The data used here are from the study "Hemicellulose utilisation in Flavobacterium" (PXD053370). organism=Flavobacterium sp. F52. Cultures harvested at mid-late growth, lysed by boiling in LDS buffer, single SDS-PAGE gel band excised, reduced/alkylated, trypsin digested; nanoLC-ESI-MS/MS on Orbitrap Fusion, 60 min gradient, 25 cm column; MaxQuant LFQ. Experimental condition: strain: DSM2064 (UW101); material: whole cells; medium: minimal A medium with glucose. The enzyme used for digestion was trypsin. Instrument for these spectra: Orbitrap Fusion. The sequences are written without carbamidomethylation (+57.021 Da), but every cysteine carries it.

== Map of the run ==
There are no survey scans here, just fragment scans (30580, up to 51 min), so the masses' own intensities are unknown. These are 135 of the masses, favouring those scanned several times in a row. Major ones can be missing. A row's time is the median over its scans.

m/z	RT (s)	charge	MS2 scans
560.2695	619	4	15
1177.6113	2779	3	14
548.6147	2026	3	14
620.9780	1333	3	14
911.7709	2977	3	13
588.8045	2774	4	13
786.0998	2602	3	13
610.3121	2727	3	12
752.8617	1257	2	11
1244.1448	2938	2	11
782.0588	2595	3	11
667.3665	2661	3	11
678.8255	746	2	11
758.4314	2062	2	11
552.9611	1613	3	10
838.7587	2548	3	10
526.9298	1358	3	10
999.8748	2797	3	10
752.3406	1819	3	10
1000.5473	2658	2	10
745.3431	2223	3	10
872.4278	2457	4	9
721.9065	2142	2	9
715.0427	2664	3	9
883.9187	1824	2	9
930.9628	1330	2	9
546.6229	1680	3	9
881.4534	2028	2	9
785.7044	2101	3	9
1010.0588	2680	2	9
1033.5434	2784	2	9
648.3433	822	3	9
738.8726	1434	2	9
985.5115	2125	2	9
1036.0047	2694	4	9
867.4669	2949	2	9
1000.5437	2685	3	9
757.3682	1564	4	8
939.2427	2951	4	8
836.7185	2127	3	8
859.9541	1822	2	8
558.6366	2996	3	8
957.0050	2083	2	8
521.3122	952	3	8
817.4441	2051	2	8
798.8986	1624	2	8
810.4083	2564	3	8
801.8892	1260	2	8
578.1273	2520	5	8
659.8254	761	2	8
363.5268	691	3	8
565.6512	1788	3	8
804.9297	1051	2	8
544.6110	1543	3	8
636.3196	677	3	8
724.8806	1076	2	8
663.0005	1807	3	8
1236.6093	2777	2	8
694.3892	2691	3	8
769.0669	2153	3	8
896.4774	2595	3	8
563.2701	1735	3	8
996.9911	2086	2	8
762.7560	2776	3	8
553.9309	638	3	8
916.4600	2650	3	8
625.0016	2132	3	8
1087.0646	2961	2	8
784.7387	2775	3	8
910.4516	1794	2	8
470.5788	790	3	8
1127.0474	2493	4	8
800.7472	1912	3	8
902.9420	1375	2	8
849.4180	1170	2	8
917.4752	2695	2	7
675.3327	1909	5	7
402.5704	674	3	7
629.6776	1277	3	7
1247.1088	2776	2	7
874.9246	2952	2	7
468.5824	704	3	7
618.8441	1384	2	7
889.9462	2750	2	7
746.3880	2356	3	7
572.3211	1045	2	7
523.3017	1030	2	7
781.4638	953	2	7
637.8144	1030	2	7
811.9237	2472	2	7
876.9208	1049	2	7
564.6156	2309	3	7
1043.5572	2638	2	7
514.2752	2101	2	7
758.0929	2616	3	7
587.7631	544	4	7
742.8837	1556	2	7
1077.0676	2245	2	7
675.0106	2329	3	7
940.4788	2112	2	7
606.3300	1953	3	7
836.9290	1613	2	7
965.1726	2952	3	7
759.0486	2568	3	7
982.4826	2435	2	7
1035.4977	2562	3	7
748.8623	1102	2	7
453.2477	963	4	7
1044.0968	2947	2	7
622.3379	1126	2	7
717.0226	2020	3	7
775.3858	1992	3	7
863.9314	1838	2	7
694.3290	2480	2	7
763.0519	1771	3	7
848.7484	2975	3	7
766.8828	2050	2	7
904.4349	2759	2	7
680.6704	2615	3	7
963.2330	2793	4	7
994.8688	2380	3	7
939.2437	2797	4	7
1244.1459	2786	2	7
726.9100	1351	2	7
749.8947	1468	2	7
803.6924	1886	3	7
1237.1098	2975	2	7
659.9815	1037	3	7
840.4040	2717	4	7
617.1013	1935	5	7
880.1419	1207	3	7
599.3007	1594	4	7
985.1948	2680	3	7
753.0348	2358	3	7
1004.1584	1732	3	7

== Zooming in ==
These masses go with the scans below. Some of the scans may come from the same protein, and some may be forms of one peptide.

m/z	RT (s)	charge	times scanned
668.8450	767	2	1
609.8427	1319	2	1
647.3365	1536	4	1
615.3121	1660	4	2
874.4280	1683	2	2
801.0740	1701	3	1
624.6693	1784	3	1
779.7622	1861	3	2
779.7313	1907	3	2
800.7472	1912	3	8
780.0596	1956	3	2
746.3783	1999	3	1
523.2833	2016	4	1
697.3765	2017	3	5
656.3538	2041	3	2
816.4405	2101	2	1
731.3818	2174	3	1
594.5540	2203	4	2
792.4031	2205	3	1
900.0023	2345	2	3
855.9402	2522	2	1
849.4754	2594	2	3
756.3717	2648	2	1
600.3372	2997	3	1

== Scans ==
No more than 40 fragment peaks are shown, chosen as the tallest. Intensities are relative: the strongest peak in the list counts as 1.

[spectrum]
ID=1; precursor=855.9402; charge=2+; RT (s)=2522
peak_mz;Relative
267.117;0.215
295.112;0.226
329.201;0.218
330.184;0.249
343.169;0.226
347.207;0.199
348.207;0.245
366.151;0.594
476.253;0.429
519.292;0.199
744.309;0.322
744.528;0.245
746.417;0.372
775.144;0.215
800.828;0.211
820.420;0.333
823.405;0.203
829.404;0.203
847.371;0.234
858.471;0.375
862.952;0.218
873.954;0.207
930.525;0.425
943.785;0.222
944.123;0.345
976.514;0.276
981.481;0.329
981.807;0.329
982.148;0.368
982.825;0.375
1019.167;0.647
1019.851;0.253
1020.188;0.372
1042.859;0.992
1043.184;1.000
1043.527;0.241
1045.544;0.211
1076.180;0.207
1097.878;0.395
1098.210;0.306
Labelled peaks: 820.42 is y13^2, 347.21 is b3, 476.25 is b4, 329.20 is b3-18, 330.18 is b3-17
Best hit: AKFEAFDWDVLEIK - tentative; AKFEAFDWDVIEIK - speculative
From: Transketolase domain protein (NU08_3298, A0A444VWA3, Flavobacterium anhuiense), if the peptide is right

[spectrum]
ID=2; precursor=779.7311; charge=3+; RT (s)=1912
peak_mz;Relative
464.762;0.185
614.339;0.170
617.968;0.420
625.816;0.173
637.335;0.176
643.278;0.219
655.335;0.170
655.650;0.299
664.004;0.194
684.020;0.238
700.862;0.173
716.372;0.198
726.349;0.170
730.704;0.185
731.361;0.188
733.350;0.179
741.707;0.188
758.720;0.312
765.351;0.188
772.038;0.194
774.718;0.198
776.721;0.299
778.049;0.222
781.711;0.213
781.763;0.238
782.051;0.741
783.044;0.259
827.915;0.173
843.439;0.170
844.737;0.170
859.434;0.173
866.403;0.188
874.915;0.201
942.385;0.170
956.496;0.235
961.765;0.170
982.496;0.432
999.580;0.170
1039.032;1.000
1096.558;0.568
Labelled peaks: 843.44 is b7, 982.50 is b17^2, 1039.03 is b18^2
Best hit: FPQNKDIIINSEAEHNLINQ - tentative

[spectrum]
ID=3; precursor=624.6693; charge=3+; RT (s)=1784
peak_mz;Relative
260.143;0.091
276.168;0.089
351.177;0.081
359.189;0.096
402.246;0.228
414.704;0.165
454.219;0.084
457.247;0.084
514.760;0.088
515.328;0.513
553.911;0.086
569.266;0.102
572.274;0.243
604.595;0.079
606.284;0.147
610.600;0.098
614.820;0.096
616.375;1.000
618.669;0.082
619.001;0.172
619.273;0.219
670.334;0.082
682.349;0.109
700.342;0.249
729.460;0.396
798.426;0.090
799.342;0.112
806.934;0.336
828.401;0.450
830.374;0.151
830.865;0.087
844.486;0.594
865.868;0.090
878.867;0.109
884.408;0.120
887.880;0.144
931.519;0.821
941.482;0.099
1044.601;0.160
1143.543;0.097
Labelled peaks: 402.25 is y3, 515.33 is y4, 616.38 is y5, 729.46 is y6, 844.49 is y7, 931.52 is y8, 1044.60 is y9, 806.93 is y14^2, 260.14 is b2, 700.34 is b6, 828.40 is b7, 414.70 is b7^2, 941.48 is b8, 514.76 is b9^2, 1143.54 is b10, 572.27 is b10^2, 798.43 is y14-17^2, 670.33 is b12-18^2, 618.67 is precursor-18^3, 569.27 is int(PNTQQ), 682.35 is int(PNTQQL), 619.00 is precursor-18^3+i
Best hit: MKPNTQQLSDLTIQVR - firm
From: Transketolase domain protein (NU08_3298, A0A444VWA3, Flavobacterium anhuiense)

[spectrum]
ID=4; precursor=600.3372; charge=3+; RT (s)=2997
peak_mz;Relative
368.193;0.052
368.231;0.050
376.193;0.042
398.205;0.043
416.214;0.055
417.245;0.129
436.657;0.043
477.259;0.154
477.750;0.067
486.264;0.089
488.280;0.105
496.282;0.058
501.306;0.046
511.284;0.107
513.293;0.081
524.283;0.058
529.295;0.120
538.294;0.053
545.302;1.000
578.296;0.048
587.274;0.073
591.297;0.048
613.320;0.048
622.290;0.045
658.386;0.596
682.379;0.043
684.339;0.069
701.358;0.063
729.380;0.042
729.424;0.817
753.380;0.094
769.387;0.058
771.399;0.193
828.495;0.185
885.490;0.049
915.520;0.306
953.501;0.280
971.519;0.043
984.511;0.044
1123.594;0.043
Labelled peaks: 417.25 is y4, 488.28 is y5, 545.30 is y6, 658.39 is y7, 729.42 is y8, 828.50 is y9, 915.52 is y10, 416.21 is b5, 529.30 is b6, 771.40 is b9, 971.52 is b11, 398.21 is b5-18, 511.28 is b6-18, 753.38 is b9-18, 953.50 is b11-18, 1123.59 is b13-18, 501.31 is a6
Best hit: IASGSLGQGLSVALGAAQAK - firm
From: Transketolase domain protein (NU08_3298, A0A444VWA3, Flavobacterium anhuiense)

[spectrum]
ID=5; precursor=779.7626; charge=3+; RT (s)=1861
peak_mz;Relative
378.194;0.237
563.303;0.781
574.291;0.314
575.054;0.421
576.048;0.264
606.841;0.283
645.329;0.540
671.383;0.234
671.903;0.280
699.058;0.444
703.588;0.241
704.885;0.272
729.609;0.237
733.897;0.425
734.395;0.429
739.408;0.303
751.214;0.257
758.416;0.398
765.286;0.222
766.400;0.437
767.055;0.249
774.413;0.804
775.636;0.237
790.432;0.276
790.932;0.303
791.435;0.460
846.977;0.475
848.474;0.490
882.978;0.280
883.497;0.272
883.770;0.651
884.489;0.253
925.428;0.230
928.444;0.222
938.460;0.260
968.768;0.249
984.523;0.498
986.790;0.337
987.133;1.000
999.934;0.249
Labelled peaks: 574.29 is y6, 645.33 is y7, 758.42 is y8, 606.84 is y12^2, 739.41 is y14^2, 563.30 is b9^2, 733.90 is b12^2, 790.43 is b13^2, 846.98 is b14^2, 734.40 is b12^2+i, 790.93 is b13^2+i, 791.44 is b13^2+2i
Best hit: IEKDVFQHKPMLLLATSPGGR - good
From: NAD(P)H-dependent FMN reductase (SAMN02927916_1453, A0ABY0LI47, Flavobacterium anhuiense)

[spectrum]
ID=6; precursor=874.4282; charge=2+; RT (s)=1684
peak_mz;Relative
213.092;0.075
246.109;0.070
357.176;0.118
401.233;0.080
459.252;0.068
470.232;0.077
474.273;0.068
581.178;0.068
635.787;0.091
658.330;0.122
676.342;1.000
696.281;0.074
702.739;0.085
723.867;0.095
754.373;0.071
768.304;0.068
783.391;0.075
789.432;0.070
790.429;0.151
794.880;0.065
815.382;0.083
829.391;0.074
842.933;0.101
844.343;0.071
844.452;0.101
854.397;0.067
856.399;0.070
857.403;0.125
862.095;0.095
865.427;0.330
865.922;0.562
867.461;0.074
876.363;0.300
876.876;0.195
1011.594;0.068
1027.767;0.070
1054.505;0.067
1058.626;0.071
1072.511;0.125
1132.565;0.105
Labelled peaks: 676.34 is y6, 789.43 is y7, 1132.57 is y10, 357.18 is b3, 1072.51 is b10, 658.33 is y6-18, 1054.51 is b10-18, 865.43 is precursor-18^2, 865.92 is precursor-17^2
Best hit: QIDGTTDEVLPM[Oxidation]GSLR - tentative; QIDGTTDEVLPM[Oxidation]GSIR - tentative
From: Transketolase domain protein (NU08_3298, A0A444VWA3, Flavobacterium anhuiense)

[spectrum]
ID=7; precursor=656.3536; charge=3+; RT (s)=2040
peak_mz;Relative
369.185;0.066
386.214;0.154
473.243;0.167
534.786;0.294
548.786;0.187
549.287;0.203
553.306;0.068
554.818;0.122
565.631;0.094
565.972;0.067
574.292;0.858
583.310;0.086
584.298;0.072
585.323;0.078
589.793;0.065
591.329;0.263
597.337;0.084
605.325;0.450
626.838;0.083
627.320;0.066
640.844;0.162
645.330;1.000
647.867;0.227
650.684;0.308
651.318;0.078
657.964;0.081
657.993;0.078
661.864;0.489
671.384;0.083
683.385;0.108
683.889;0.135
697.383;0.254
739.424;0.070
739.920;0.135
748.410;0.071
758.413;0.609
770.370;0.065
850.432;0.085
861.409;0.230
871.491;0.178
Against scan 5, the neutral mass is about 370.23 Da lighter. Recurring here: that scan's y6, y7, y8 and y14^2. Shifted by that mass, divided by the ion's charge: scan 5's b12^2 to 548.79 (b9^2 here), b13^2 to 605.33 (b10^2 here), b14^2 to 661.86 (b11^2 here).
Labelled peaks: 386.21 is y4, 473.24 is y5, 574.29 is y6, 645.33 is y7, 758.41 is y8, 871.49 is y9, 739.42 is y14^2, 548.79 is b9^2, 605.33 is b10^2, 661.86 is b11^2, 697.38 is b12^2, 369.19 is y4-17, 627.32 is y7-18, 650.68 is precursor-17^3, 549.29 is b9^2+i
Best hit: DVFQHKPMLLLATSPGGR - good
From: NAD(P)H-dependent FMN reductase (SAMN02927916_1453, A0ABY0LI47, Flavobacterium anhuiense)

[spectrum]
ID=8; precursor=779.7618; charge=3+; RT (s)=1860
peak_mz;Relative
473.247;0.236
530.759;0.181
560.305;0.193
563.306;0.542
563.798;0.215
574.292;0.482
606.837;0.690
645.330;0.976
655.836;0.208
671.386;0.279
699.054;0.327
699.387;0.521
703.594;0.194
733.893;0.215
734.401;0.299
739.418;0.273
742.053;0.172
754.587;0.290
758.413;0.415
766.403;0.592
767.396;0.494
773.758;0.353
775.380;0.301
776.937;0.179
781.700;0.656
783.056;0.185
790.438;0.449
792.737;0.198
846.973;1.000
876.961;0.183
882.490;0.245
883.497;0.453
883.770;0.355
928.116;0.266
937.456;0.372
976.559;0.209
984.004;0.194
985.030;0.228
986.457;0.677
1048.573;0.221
The same precursor as scan 5 and at about the same time. The peaks in common include scan 5's b12^2, b13^2, b14^2, y6, y7, y8, y12^2 and y14^2.
Labelled peaks: 473.25 is y5, 574.29 is y6, 645.33 is y7, 758.41 is y8, 606.84 is y12^2, 739.42 is y14^2, 699.05 is y19^3, 563.31 is b9^2, 733.89 is b12^2, 790.44 is b13^2, 846.97 is b14^2, 882.49 is b15^2, 773.76 is precursor-18^3, 699.39 is y19^3+i, 734.40 is b12^2+i
Best hit: IEKDVFQHKPMLLLATSPGGR - good
From: NAD(P)H-dependent FMN reductase (SAMN02927916_1453, A0ABY0LI47, Flavobacterium anhuiense)

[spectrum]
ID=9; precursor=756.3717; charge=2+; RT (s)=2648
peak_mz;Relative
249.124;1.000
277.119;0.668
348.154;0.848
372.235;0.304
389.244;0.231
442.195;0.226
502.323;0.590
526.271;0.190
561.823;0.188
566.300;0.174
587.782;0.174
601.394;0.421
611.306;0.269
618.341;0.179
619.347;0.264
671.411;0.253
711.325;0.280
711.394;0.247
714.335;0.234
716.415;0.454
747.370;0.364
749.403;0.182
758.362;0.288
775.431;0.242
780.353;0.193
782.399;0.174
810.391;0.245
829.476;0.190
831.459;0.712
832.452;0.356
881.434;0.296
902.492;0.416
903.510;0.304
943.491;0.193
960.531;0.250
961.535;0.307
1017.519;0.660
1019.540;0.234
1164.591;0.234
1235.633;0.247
Labelled peaks: 389.24 is y3, 502.32 is y4, 601.39 is y5, 716.42 is y6, 902.49 is y7, 1017.52 is y8, 1164.59 is y9, 1235.63 is y10, 277.12 is b2, 348.15 is b3, 249.12 is a2, 747.37 is precursor-18^2
Best hit: FEAFDWDVLEIK - good; FEAFDWDVIEIK - speculative
From: Transketolase domain protein (NU08_3298, A0A444VWA3, Flavobacterium anhuiense)

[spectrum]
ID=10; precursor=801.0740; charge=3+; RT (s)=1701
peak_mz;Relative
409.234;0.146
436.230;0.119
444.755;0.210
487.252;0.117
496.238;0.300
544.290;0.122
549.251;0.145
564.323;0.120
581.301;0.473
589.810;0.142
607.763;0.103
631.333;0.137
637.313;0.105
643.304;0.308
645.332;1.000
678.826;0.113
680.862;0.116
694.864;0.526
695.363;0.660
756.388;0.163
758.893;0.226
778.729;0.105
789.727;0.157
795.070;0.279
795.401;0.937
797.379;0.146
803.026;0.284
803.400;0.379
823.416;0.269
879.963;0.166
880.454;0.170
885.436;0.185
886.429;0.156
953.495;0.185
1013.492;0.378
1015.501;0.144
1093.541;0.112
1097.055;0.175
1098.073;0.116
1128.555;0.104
Labelled peaks: 496.24 is y4, 643.30 is y5, 756.39 is y6, 885.44 is y7, 1013.49 is y8, 1097.06 is y20^2, 436.23 is b4, 564.32 is b5, 409.23 is b8^2, 444.76 is b9^2, 581.30 is b12^2, 645.33 is b13^2, 694.86 is b14^2, 758.89 is b15^2, 823.42 is b16^2, 879.96 is b17^2, 953.50 is b18^2, 795.07 is precursor-18^3, 795.40 is precursor-17^3, 695.36 is b14^2+i
Best hit: AHNIKPGVATGDQVQEIFN[Deamidated]YAK - good
From: Fructose-bisphosphate aldolase (fbaA, A0A1G5AYS1, Flavobacterium anhuiense)

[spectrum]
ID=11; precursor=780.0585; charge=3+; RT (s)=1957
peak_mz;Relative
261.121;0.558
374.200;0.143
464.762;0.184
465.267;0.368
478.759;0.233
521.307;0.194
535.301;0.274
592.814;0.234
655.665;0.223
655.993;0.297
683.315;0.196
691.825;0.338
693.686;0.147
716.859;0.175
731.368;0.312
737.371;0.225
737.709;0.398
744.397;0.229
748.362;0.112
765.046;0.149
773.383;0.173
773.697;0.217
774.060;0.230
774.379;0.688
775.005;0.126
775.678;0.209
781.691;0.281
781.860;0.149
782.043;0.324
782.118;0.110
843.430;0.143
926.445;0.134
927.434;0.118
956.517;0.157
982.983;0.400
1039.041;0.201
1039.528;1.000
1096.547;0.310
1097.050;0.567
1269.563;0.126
Labelled peaks: 261.12 is y2, 374.20 is y3, 1269.56 is y11, 691.83 is y12^2, 748.36 is y13^2, 655.99 is y17^3, 843.43 is b7, 956.52 is b8, 478.76 is b8^2, 535.30 is b9^2, 592.81 is b10^2, 926.45 is b16^2, 982.98 is b17^2, 1039.53 is b18^2, 1096.55 is b19^2, 683.32 is y12-17^2, 774.06 is precursor-18^3, 774.38 is precursor-17^3, 1097.05 is b19^2+i
Best hit: FPQNKDIIIN[Deamidated]SEAEHNLINQ - good

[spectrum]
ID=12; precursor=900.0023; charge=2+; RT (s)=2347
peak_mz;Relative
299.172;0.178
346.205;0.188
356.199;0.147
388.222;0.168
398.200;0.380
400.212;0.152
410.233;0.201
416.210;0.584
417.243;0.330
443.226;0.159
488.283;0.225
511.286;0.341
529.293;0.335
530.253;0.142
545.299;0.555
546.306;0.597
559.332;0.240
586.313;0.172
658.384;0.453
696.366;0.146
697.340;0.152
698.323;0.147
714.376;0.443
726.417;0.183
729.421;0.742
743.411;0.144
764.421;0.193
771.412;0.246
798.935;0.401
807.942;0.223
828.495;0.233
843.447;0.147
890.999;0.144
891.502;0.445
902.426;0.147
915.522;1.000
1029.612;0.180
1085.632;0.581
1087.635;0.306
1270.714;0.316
Same neutral mass as scan 4, in a different charge state, but 11 min earlier. The peaks in common include that scan's b9, y4, y5, y6, y7, y8, y9 and y10.
Labelled peaks: 346.21 is y3, 417.24 is y4, 488.28 is y5, 545.30 is y6, 658.38 is y7, 729.42 is y8, 828.50 is y9, 915.52 is y10, 1085.63 is y12, 1270.71 is y14, 764.42 is y17^2, 807.94 is y18^2, 843.45 is y19^2, 416.21 is b5, 529.29 is b6, 586.31 is b7, 714.38 is b8, 771.41 is b9, 400.21 is y4-17, 798.94 is y18-18^2, 398.20 is b5-18, 511.29 is b6-18, 696.37 is b8-18, 697.34 is b8-17, 891.00 is precursor-18^2, 891.50 is precursor-17^2, 299.17 is int(LGQ)
Best hit: IASGSLGQGLSVALGAAQAK - firm
From: Transketolase domain protein (NU08_3298, A0A444VWA3, Flavobacterium anhuiense)

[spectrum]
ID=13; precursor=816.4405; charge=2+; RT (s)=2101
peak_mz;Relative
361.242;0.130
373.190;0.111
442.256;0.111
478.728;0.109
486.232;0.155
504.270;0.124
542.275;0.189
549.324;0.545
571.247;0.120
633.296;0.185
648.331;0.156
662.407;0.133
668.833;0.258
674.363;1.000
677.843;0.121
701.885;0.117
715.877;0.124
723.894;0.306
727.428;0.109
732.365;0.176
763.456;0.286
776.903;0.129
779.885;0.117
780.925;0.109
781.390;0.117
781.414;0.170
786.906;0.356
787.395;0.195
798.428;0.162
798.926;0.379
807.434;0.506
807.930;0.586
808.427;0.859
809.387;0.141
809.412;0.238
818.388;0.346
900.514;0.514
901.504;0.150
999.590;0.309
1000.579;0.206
Labelled peaks: 361.24 is y3, 549.32 is y5, 662.41 is y6, 763.46 is y7, 900.51 is y8, 999.59 is y9, 674.36 is y12^2, 723.89 is y13^2, 780.93 is y14^2, 486.23 is b5, 633.30 is b6, 732.37 is b7, 542.28 is b10^2, 442.26 is y8-17^2, 677.84 is b13-18^2, 807.43 is precursor-18^2, 807.93 is precursor-17^2, 808.43 is precursor-17^2+i
Best hit: ANVSNFVHTISTTIK - firm

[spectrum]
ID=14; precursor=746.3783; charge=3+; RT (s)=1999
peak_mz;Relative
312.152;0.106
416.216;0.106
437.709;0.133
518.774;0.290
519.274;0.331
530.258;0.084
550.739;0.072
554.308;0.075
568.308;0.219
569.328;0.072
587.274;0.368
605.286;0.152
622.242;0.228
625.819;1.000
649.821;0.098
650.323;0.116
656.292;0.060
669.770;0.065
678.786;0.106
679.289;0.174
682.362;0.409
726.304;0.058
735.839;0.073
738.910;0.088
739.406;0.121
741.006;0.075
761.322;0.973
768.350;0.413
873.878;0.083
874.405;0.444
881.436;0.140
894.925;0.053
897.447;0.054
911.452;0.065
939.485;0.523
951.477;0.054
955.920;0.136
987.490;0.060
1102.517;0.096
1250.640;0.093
Labelled peaks: no assignments
Best hit: unassigned

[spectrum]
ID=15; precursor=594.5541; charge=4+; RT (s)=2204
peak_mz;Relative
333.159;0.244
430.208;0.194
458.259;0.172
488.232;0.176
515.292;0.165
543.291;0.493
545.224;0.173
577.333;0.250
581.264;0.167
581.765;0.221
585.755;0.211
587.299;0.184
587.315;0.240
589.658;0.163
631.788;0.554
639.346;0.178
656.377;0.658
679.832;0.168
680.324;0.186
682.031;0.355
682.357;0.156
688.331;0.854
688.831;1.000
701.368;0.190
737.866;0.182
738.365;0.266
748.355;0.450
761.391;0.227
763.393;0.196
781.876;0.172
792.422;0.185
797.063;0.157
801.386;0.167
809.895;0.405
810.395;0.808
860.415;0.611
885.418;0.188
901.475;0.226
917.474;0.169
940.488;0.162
Labelled peaks: 748.36 is y6, 885.42 is y7, 581.26 is y9^2, 631.79 is y10^2, 688.33 is y11^2, 737.87 is y12^2, 809.90 is y14^2, 860.42 is y15^2, 333.16 is b3, 430.21 is b4, 543.29 is b5, 656.38 is b6, 901.48 is b9, 801.39 is y14-17^2, 639.35 is b6-17, 515.29 is a5, 581.77 is y9^2+i, 688.83 is y11^2+i, 738.37 is y12^2+i
Best hit: FGQPLITGSVLTFEHSENDRK - firm

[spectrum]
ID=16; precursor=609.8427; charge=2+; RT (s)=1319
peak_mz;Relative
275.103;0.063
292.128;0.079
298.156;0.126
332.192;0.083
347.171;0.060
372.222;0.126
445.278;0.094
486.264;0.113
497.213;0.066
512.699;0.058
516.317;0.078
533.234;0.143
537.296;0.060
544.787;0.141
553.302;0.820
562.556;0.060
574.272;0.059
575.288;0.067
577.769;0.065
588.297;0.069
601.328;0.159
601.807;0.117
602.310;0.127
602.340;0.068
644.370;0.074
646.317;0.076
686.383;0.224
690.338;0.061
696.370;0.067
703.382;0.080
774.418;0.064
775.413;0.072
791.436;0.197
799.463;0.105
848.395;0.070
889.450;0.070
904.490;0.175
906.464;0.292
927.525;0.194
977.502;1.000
Labelled peaks: 332.19 is y3, 445.28 is y4, 516.32 is y5, 644.37 is y6, 791.44 is y7, 906.46 is y8, 977.50 is y9, 553.30 is y10^2, 703.38 is b6, 774.42 is b7, 889.45 is y8-17, 544.79 is y10-17^2, 601.33 is precursor-17^2, 347.17 is int(FQA)
Best hit: IKADFQALNAK - firm

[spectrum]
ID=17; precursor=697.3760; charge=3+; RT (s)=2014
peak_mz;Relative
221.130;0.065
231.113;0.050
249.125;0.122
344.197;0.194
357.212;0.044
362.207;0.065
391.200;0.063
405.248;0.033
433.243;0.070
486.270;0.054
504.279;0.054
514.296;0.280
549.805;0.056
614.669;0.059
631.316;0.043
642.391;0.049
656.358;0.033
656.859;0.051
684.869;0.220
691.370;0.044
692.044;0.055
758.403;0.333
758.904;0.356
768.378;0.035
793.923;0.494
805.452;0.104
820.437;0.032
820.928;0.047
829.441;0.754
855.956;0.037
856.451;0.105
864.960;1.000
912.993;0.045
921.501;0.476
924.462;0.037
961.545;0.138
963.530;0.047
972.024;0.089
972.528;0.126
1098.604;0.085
Labelled peaks: 514.30 is y5, 642.39 is y6, 805.45 is y7, 961.55 is y9, 1098.60 is y10, 549.81 is y10^2, 656.36 is y12^2, 684.87 is y13^2, 758.40 is y14^2, 793.92 is y15^2, 829.44 is y16^2, 864.96 is y17^2, 921.50 is y18^2, 614.67 is y18^3, 972.02 is y19^2, 249.13 is b2, 362.21 is b3, 433.24 is b4, 504.28 is b5, 820.93 is y16-17^2, 856.45 is y17-17^2, 912.99 is y18-17^2, 231.11 is b2-18, 344.20 is b3-18, 486.27 is b5-18, 221.13 is a2, 405.25 is a4, 691.37 is precursor-18^3, 357.21 is int(TIAA), 656.86 is y12^2+i, 758.90 is y14^2+i, 972.53 is y19^2+i
Best hit: FTIAAAFGNVHGVYKPGNVK - firm
From: Fructose-bisphosphate aldolase (fbaA, A0A1G5AYS1, Flavobacterium anhuiense)

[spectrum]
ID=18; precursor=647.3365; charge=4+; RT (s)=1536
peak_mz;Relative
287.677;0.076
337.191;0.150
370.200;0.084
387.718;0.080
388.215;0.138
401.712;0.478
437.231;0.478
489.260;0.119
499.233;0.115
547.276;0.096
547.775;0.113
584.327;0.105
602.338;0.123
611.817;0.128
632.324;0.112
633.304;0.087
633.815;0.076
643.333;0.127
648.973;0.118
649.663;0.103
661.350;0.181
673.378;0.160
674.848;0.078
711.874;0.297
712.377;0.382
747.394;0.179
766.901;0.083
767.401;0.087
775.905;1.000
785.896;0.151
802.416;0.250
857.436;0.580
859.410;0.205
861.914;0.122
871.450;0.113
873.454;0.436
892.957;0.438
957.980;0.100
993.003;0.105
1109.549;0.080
Labelled peaks: 643.33 is y5, 859.41 is y7, 1109.55 is y9, 611.82 is y10^2, 661.35 is y11^2, 711.87 is y12^2, 747.39 is y13^2, 775.91 is y14^2, 857.44 is y15^2, 892.96 is y16^2, 993.00 is y18^2, 489.26 is b4, 602.34 is b5, 673.38 is b6, 337.19 is b6^2, 802.42 is b7, 401.71 is b7^2, 873.45 is b8, 437.23 is b8^2, 547.28 is b10^2, 766.90 is y14-18^2, 767.40 is y14-17^2, 370.20 is b3-18, 584.33 is b5-18, 547.78 is b10^2+i, 712.38 is y12^2+i
Best hit: HIHTLAEAYGATVILHTDHCAKK - firm
From: Fructose-bisphosphate aldolase (fbaA, A0A1G5AYS1, Flavobacterium anhuiense)

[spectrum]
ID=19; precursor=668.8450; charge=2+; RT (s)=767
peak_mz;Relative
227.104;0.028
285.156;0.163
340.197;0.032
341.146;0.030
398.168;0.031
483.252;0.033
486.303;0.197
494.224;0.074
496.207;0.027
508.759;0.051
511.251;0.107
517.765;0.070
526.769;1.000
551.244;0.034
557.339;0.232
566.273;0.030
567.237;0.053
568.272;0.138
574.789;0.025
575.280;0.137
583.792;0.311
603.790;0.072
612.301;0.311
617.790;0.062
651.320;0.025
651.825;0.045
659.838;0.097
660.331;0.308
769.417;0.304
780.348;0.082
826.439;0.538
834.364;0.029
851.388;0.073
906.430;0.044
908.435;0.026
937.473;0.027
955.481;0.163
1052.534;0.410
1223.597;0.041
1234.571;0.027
Labelled peaks: 486.30 is y4, 557.34 is y5, 769.42 is y7, 826.44 is y8, 955.48 is y9, 1052.53 is y10, 526.77 is y10^2, 583.79 is y11^2, 1223.60 is y12, 612.30 is y12^2, 285.16 is b3, 511.25 is b5, 568.27 is b6, 780.35 is b8, 851.39 is b9, 937.47 is y9-18, 517.77 is y10-18^2, 574.79 is y11-18^2, 575.28 is y11-17^2, 603.79 is y12-17^2, 494.22 is b5-17, 551.24 is b6-17, 834.36 is b9-17, 483.25 is a5, 659.84 is precursor-18^2, 660.33 is precursor-17^2, 227.10 is int(PE), 340.20 is int(PNK), 341.15 is int(NPE), 398.17 is int(GNPE), 567.24 is int(PEGPDA)
Best hit: IGNPEGPDAPNKK - firm
From: Fructose-bisphosphate aldolase (fbaA, A0A1G5AYS1, Flavobacterium anhuiense)

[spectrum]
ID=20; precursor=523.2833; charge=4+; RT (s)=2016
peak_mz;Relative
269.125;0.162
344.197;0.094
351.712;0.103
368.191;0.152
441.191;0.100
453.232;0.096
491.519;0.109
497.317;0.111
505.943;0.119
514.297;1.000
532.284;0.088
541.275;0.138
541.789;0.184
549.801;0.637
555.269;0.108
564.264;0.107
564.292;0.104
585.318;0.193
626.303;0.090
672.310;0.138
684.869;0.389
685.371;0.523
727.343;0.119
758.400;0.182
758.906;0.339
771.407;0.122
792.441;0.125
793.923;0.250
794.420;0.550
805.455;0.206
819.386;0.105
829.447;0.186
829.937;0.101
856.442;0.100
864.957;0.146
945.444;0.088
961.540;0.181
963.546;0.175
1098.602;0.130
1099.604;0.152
The same neutral mass as scan 17, in a different charge state and at about the same time. Recurring here: that scan's y9, y10, y10^2, y13^2, y14^2, y15^2, y16^2 and y17^2.
Labelled peaks: 514.30 is y5, 805.46 is y7, 961.54 is y9, 1098.60 is y10, 549.80 is y10^2, 684.87 is y13^2, 758.40 is y14^2, 505.94 is y14^3, 793.92 is y15^2, 829.45 is y16^2, 864.96 is y17^2, 856.44 is y17-17^2, 344.20 is b3-18, 269.13 is int(PGN), 368.19 is int(PGNV), 685.37 is y13^2+i, 1099.60 is y10+i
Best hit: FTIAAAFGNVHGVYKPGNVK - good
From: Fructose-bisphosphate aldolase (fbaA, A0A1G5AYS1, Flavobacterium anhuiense)

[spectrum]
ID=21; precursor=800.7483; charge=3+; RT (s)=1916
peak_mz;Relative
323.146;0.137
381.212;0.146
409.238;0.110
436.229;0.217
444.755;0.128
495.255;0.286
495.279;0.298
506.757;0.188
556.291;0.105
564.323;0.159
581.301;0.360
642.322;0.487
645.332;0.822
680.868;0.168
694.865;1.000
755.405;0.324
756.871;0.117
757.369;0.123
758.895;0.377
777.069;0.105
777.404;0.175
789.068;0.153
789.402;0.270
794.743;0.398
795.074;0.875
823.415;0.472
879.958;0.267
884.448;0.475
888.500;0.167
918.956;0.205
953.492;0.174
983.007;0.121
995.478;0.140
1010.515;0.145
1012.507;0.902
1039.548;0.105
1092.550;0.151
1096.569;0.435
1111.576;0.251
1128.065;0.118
Compared with scan 10, this peptide measures about 0.98 Da lighter. Shared peaks include scan 10's b9^2, b12^2, b13^2, b14^2, b15^2, b16^2, b17^2 and b18^2. Shifted by that mass: scan 10's y4 to 495.26, y5 to 642.32, y6 to 755.41, y7 to 884.45, y8 to 1012.51.
Labelled peaks: 381.21 is y3, 495.26 is y4, 642.32 is y5, 755.41 is y6, 884.45 is y7, 1012.51 is y8, 506.76 is y8^2, 1111.58 is y9, 556.29 is y9^2, 756.87 is y13^2, 918.96 is y17^2, 983.01 is y18^2, 1039.55 is y19^2, 1096.57 is y20^2, 777.07 is y21^3, 323.15 is b3, 436.23 is b4, 564.32 is b5, 409.24 is b8^2, 888.50 is b9, 444.76 is b9^2, 495.28 is b10^2, 581.30 is b12^2, 645.33 is b13^2, 694.87 is b14^2, 758.90 is b15^2, 823.42 is b16^2, 879.96 is b17^2, 953.49 is b18^2, 1010.52 is b19^2, 995.48 is y8-17, 794.74 is precursor-18^3, 795.07 is precursor-17^3, 757.37 is y13^2+i, 777.40 is y21^3+i
Best hit: AHNIKPGVATGDQVQEIFNYAK - firm
From: Fructose-bisphosphate aldolase (fbaA, A0A1G5AYS1, Flavobacterium anhuiense)

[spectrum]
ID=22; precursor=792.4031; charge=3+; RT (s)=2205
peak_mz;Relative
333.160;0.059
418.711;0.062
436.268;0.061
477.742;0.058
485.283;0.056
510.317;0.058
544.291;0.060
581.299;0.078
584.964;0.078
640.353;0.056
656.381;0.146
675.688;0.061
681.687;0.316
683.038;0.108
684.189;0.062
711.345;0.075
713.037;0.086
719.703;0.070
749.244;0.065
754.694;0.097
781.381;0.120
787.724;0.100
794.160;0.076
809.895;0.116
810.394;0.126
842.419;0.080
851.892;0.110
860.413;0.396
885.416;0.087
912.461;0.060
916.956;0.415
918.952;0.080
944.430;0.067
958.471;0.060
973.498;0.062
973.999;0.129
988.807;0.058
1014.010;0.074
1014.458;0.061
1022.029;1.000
Same neutral mass as scan 15, in a different charge state and at about the same time. Recurring here: that scan's b3, b6, y7, y14^2 and y15^2.
Labelled peaks: 885.42 is y7, 1014.46 is y8, 781.38 is y13^2, 809.90 is y14^2, 860.41 is y15^2, 916.96 is y16^2, 973.50 is y17^2, 1022.03 is y18^2, 681.69 is y18^3, 333.16 is b3, 656.38 is b6, 851.89 is y15-17^2, 810.39 is y14^2+i, 974.00 is y17^2+i
Best hit: FGQPLITGSVLTFEHSENDRK - good

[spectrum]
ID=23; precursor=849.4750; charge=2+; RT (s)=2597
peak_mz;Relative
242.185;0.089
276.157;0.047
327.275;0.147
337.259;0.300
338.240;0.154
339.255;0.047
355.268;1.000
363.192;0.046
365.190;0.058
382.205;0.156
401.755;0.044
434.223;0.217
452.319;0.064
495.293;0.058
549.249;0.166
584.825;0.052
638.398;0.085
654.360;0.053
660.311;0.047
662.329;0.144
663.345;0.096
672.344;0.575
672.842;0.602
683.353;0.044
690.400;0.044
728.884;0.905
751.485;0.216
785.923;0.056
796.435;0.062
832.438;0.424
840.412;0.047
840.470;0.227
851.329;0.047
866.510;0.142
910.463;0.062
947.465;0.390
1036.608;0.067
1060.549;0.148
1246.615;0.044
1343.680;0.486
Labelled peaks: 276.16 is y2, 434.22 is y4, 549.25 is y5, 662.33 is y6, 832.44 is y8, 947.47 is y9, 1060.55 is y10, 1246.62 is y11, 1343.68 is y12, 672.34 is y12^2, 728.88 is y13^2, 242.19 is b2, 355.27 is b3, 452.32 is b4, 638.40 is b5, 751.49 is b6, 866.51 is b7, 1036.61 is b9, 663.35 is y12-18^2, 337.26 is b3-18, 338.24 is b3-17, 327.28 is a3, 840.47 is precursor-18^2, 672.84 is y12^2+i
Best hit: KLLPWIDGLLDASEK - firm
From: Fructose-bisphosphate aldolase (fbaA, A0A1G5AYS1, Flavobacterium anhuiense)

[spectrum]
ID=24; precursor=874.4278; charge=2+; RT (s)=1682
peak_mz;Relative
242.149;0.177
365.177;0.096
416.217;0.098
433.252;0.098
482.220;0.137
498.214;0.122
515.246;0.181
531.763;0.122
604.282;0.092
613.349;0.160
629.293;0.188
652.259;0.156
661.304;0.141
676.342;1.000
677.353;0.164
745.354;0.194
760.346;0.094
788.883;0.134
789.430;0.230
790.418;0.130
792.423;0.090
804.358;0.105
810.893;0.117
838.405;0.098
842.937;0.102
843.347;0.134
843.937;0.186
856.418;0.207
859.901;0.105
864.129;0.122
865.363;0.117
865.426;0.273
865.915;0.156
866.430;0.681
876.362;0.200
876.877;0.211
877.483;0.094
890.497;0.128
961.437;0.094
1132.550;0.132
Labelled peaks: 676.34 is y6, 789.43 is y7, 1132.55 is y10, 242.15 is b2, 515.25 is b5, 745.35 is y14-17^2, 498.21 is b5-17, 843.35 is b8-17, 865.43 is precursor-18^2, 865.92 is precursor-17^2
Best hit: QIDGTTDEVLPM[Oxidation]GSLR - tentative; QIDGTTDEVLPM[Oxidation]GSIR - tentative
From: Transketolase domain protein (NU08_3298, A0A444VWA3, Flavobacterium anhuiense)

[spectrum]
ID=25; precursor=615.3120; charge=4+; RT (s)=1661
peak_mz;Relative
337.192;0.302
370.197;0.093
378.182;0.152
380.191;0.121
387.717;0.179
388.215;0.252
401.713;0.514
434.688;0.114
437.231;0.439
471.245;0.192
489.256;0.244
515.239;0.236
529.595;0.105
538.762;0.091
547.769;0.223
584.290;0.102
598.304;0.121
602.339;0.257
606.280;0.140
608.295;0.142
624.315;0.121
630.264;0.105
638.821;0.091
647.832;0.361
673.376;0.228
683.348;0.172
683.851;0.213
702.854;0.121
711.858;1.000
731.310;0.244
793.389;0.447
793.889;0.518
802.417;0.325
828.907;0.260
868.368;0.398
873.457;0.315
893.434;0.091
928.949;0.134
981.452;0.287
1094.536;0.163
Compared with scan 18, this peptide measures about 128.10 Da lighter. Recurring here: that scan's b4, b5, b6, b6^2, b7, b7^2, b8 and b8^2. Shifted by that mass, divided by the ion's charge: that scan's y5 to 515.24 (y4 here), y7 to 731.31 (y6 here), y9 to 981.45 (y8 here), y10^2 to 547.77 (y9^2 here), y12^2 to 647.83 (y11^2 here).
Labelled peaks: 378.18 is y3, 515.24 is y4, 630.26 is y5, 731.31 is y6, 868.37 is y7, 434.69 is y7^2, 981.45 is y8, 1094.54 is y9, 547.77 is y9^2, 647.83 is y11^2, 683.35 is y12^2, 711.86 is y13^2, 793.39 is y14^2, 828.91 is y15^2, 893.43 is y16^2, 928.95 is y17^2, 489.26 is b4, 602.34 is b5, 673.38 is b6, 337.19 is b6^2, 802.42 is b7, 401.71 is b7^2, 873.46 is b8, 437.23 is b8^2, 538.76 is y9-18^2, 638.82 is y11-18^2, 702.85 is y13-18^2, 370.20 is b3-18, 471.25 is b4-18, 624.32 is b12-18^2, 683.85 is y12^2+i, 793.89 is y14^2+i
Best hit: HIHTLAEAYGATVILHTDHCAK - firm
From: Fructose-bisphosphate aldolase (fbaA, A0A1G5AYS1, Flavobacterium anhuiense)

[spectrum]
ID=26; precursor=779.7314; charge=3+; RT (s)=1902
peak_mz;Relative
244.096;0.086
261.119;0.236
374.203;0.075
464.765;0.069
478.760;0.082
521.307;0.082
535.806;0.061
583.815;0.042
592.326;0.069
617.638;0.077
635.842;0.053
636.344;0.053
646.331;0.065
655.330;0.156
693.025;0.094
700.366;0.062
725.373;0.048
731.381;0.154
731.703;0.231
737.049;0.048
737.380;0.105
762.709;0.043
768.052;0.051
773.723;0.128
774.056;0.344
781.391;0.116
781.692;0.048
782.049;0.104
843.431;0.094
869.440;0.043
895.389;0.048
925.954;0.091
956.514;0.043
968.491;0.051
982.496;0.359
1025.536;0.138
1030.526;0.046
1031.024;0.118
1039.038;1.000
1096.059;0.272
Relative to scan 11, this peptide measures about 0.98 Da lighter. Recurring here: that scan's b7, b8, b8^2, y2 and y3. Shifted by that mass, divided by the ion's charge: that scan's b10^2 to 592.33, b16^2 to 925.95, b17^2 to 982.50, b18^2 to 1039.04, b19^2 to 1096.06.
Labelled peaks: 261.12 is y2, 374.20 is y3, 843.43 is b7, 956.51 is b8, 478.76 is b8^2, 592.33 is b10^2, 635.84 is b11^2, 700.37 is b12^2, 925.95 is b16^2, 982.50 is b17^2, 1039.04 is b18^2, 1096.06 is b19^2, 583.82 is b10-17^2, 1030.53 is b18-17^2, 773.72 is precursor-18^3, 774.06 is precursor-17^3, 636.34 is b11^2+i
Best hit: FPQNKDIIINSEAEHNLINQ - good

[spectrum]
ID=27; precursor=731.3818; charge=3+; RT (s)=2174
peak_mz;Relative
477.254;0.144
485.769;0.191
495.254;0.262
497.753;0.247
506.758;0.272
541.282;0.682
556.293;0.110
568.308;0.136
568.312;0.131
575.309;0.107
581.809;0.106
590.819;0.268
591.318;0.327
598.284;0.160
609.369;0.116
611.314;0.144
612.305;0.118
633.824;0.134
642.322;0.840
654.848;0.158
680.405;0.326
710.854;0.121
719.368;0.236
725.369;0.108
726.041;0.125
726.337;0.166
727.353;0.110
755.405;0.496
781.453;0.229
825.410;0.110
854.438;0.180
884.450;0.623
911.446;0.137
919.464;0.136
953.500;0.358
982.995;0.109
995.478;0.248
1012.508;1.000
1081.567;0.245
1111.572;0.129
Compared with scan 21, this peptide measures about 208.10 Da lighter. The peaks in common include that scan's y5, y6, y7, y8, y8^2, y9, y9^2 and y18^2. Shifted by that mass, divided by the ion's charge: scan 21's b9 to 680.41 (b7 here), b12^2 to 477.25 (b10^2 here), b13^2 to 541.28 (b11^2 here), b14^2 to 590.82 (b12^2 here), b15^2 to 654.85 (b13^2 here).
Labelled peaks: 495.25 is y4, 642.32 is y5, 755.41 is y6, 884.45 is y7, 1012.51 is y8, 506.76 is y8^2, 1111.57 is y9, 556.29 is y9^2, 983.00 is y18^2, 609.37 is b6, 680.41 is b7, 781.45 is b8, 953.50 is b10, 477.25 is b10^2, 1081.57 is b11, 541.28 is b11^2, 590.82 is b12^2, 654.85 is b13^2, 719.37 is b14^2, 995.48 is y8-17, 497.75 is y8-18^2, 611.31 is y10-18^2, 581.81 is b12-18^2, 710.85 is b14-17^2, 725.37 is precursor-18^3, 591.32 is b12^2+i
Best hit: NIKPGVATGDQVQEIFNYAK - firm
From: Fructose-bisphosphate aldolase (fbaA, A0A1G5AYS1, Flavobacterium anhuiense)

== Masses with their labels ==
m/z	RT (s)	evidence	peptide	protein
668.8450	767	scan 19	IGNPEGPDAPNKK	fbaA
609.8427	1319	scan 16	IKADFQALNAK	-
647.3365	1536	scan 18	HIHTLAEAYGATVILHTDHCAKK	fbaA
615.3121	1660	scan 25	HIHTLAEAYGATVILHTDHCAK	fbaA
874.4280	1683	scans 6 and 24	QIDGTTDEVLPM[Oxidation]GSLR (I or L uncertain)	Transketolase domain protein (A0A444VWA3)
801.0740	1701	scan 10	AHNIKPGVATGDQVQEIFN[Deamidated]YAK	fbaA
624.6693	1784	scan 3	MKPNTQQLSDLTIQVR	Transketolase domain protein (A0A444VWA3)
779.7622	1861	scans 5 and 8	IEKDVFQHKPMLLLATSPGGR	NAD(P)H-dependent FMN reductase (A0ABY0LI47)
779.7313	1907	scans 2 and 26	FPQNKDIIINSEAEHNLINQ	-
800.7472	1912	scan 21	AHNIKPGVATGDQVQEIFNYAK	fbaA
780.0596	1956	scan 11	FPQNKDIIIN[Deamidated]SEAEHNLINQ	-
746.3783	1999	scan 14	no label	-
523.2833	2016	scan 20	FTIAAAFGNVHGVYKPGNVK	fbaA
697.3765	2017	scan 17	FTIAAAFGNVHGVYKPGNVK	fbaA
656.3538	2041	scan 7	DVFQHKPMLLLATSPGGR	NAD(P)H-dependent FMN reductase (A0ABY0LI47)
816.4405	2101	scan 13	ANVSNFVHTISTTIK	-
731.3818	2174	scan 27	NIKPGVATGDQVQEIFNYAK	fbaA
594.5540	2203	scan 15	FGQPLITGSVLTFEHSENDRK	-
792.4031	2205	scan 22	FGQPLITGSVLTFEHSENDRK	-
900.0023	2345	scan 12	IASGSLGQGLSVALGAAQAK	Transketolase domain protein (A0A444VWA3)
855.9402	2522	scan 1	AKFEAFDWDVLEIK (uncertain)	Transketolase domain protein (A0A444VWA3), if the peptide is right
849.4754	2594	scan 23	KLLPWIDGLLDASEK	fbaA
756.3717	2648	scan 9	FEAFDWDVLEIK	Transketolase domain protein (A0A444VWA3)
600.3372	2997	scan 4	IASGSLGQGLSVALGAAQAK	Transketolase domain protein (A0A444VWA3)

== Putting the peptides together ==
- Scans 3, 4, 6, 9, 12 and 24: 4 peptides of Transketolase domain protein (NU08_3298, A0A444VWA3, Flavobacterium anhuiense). These scans cover residues 1-16, 116-135, 183-198 and 201-212 of its 283 residues. Scan 1 may belong here too.
- Scans 5, 7 and 8: 2 peptides of NAD(P)H-dependent FMN reductase (SAMN02927916_1453, A0ABY0LI47, Flavobacterium anhuiense). These scans cover residues 97-117 of its 174 residues.
- Scans 10, 17, 18, 19, 20, 21, 23, 25 and 27: 7 peptides of Fructose-bisphosphate aldolase (fbaA, A0A1G5AYS1, Flavobacterium anhuiense). These scans cover residues 2-23, 89-125, 213-232 and 311-323 of its 355 residues.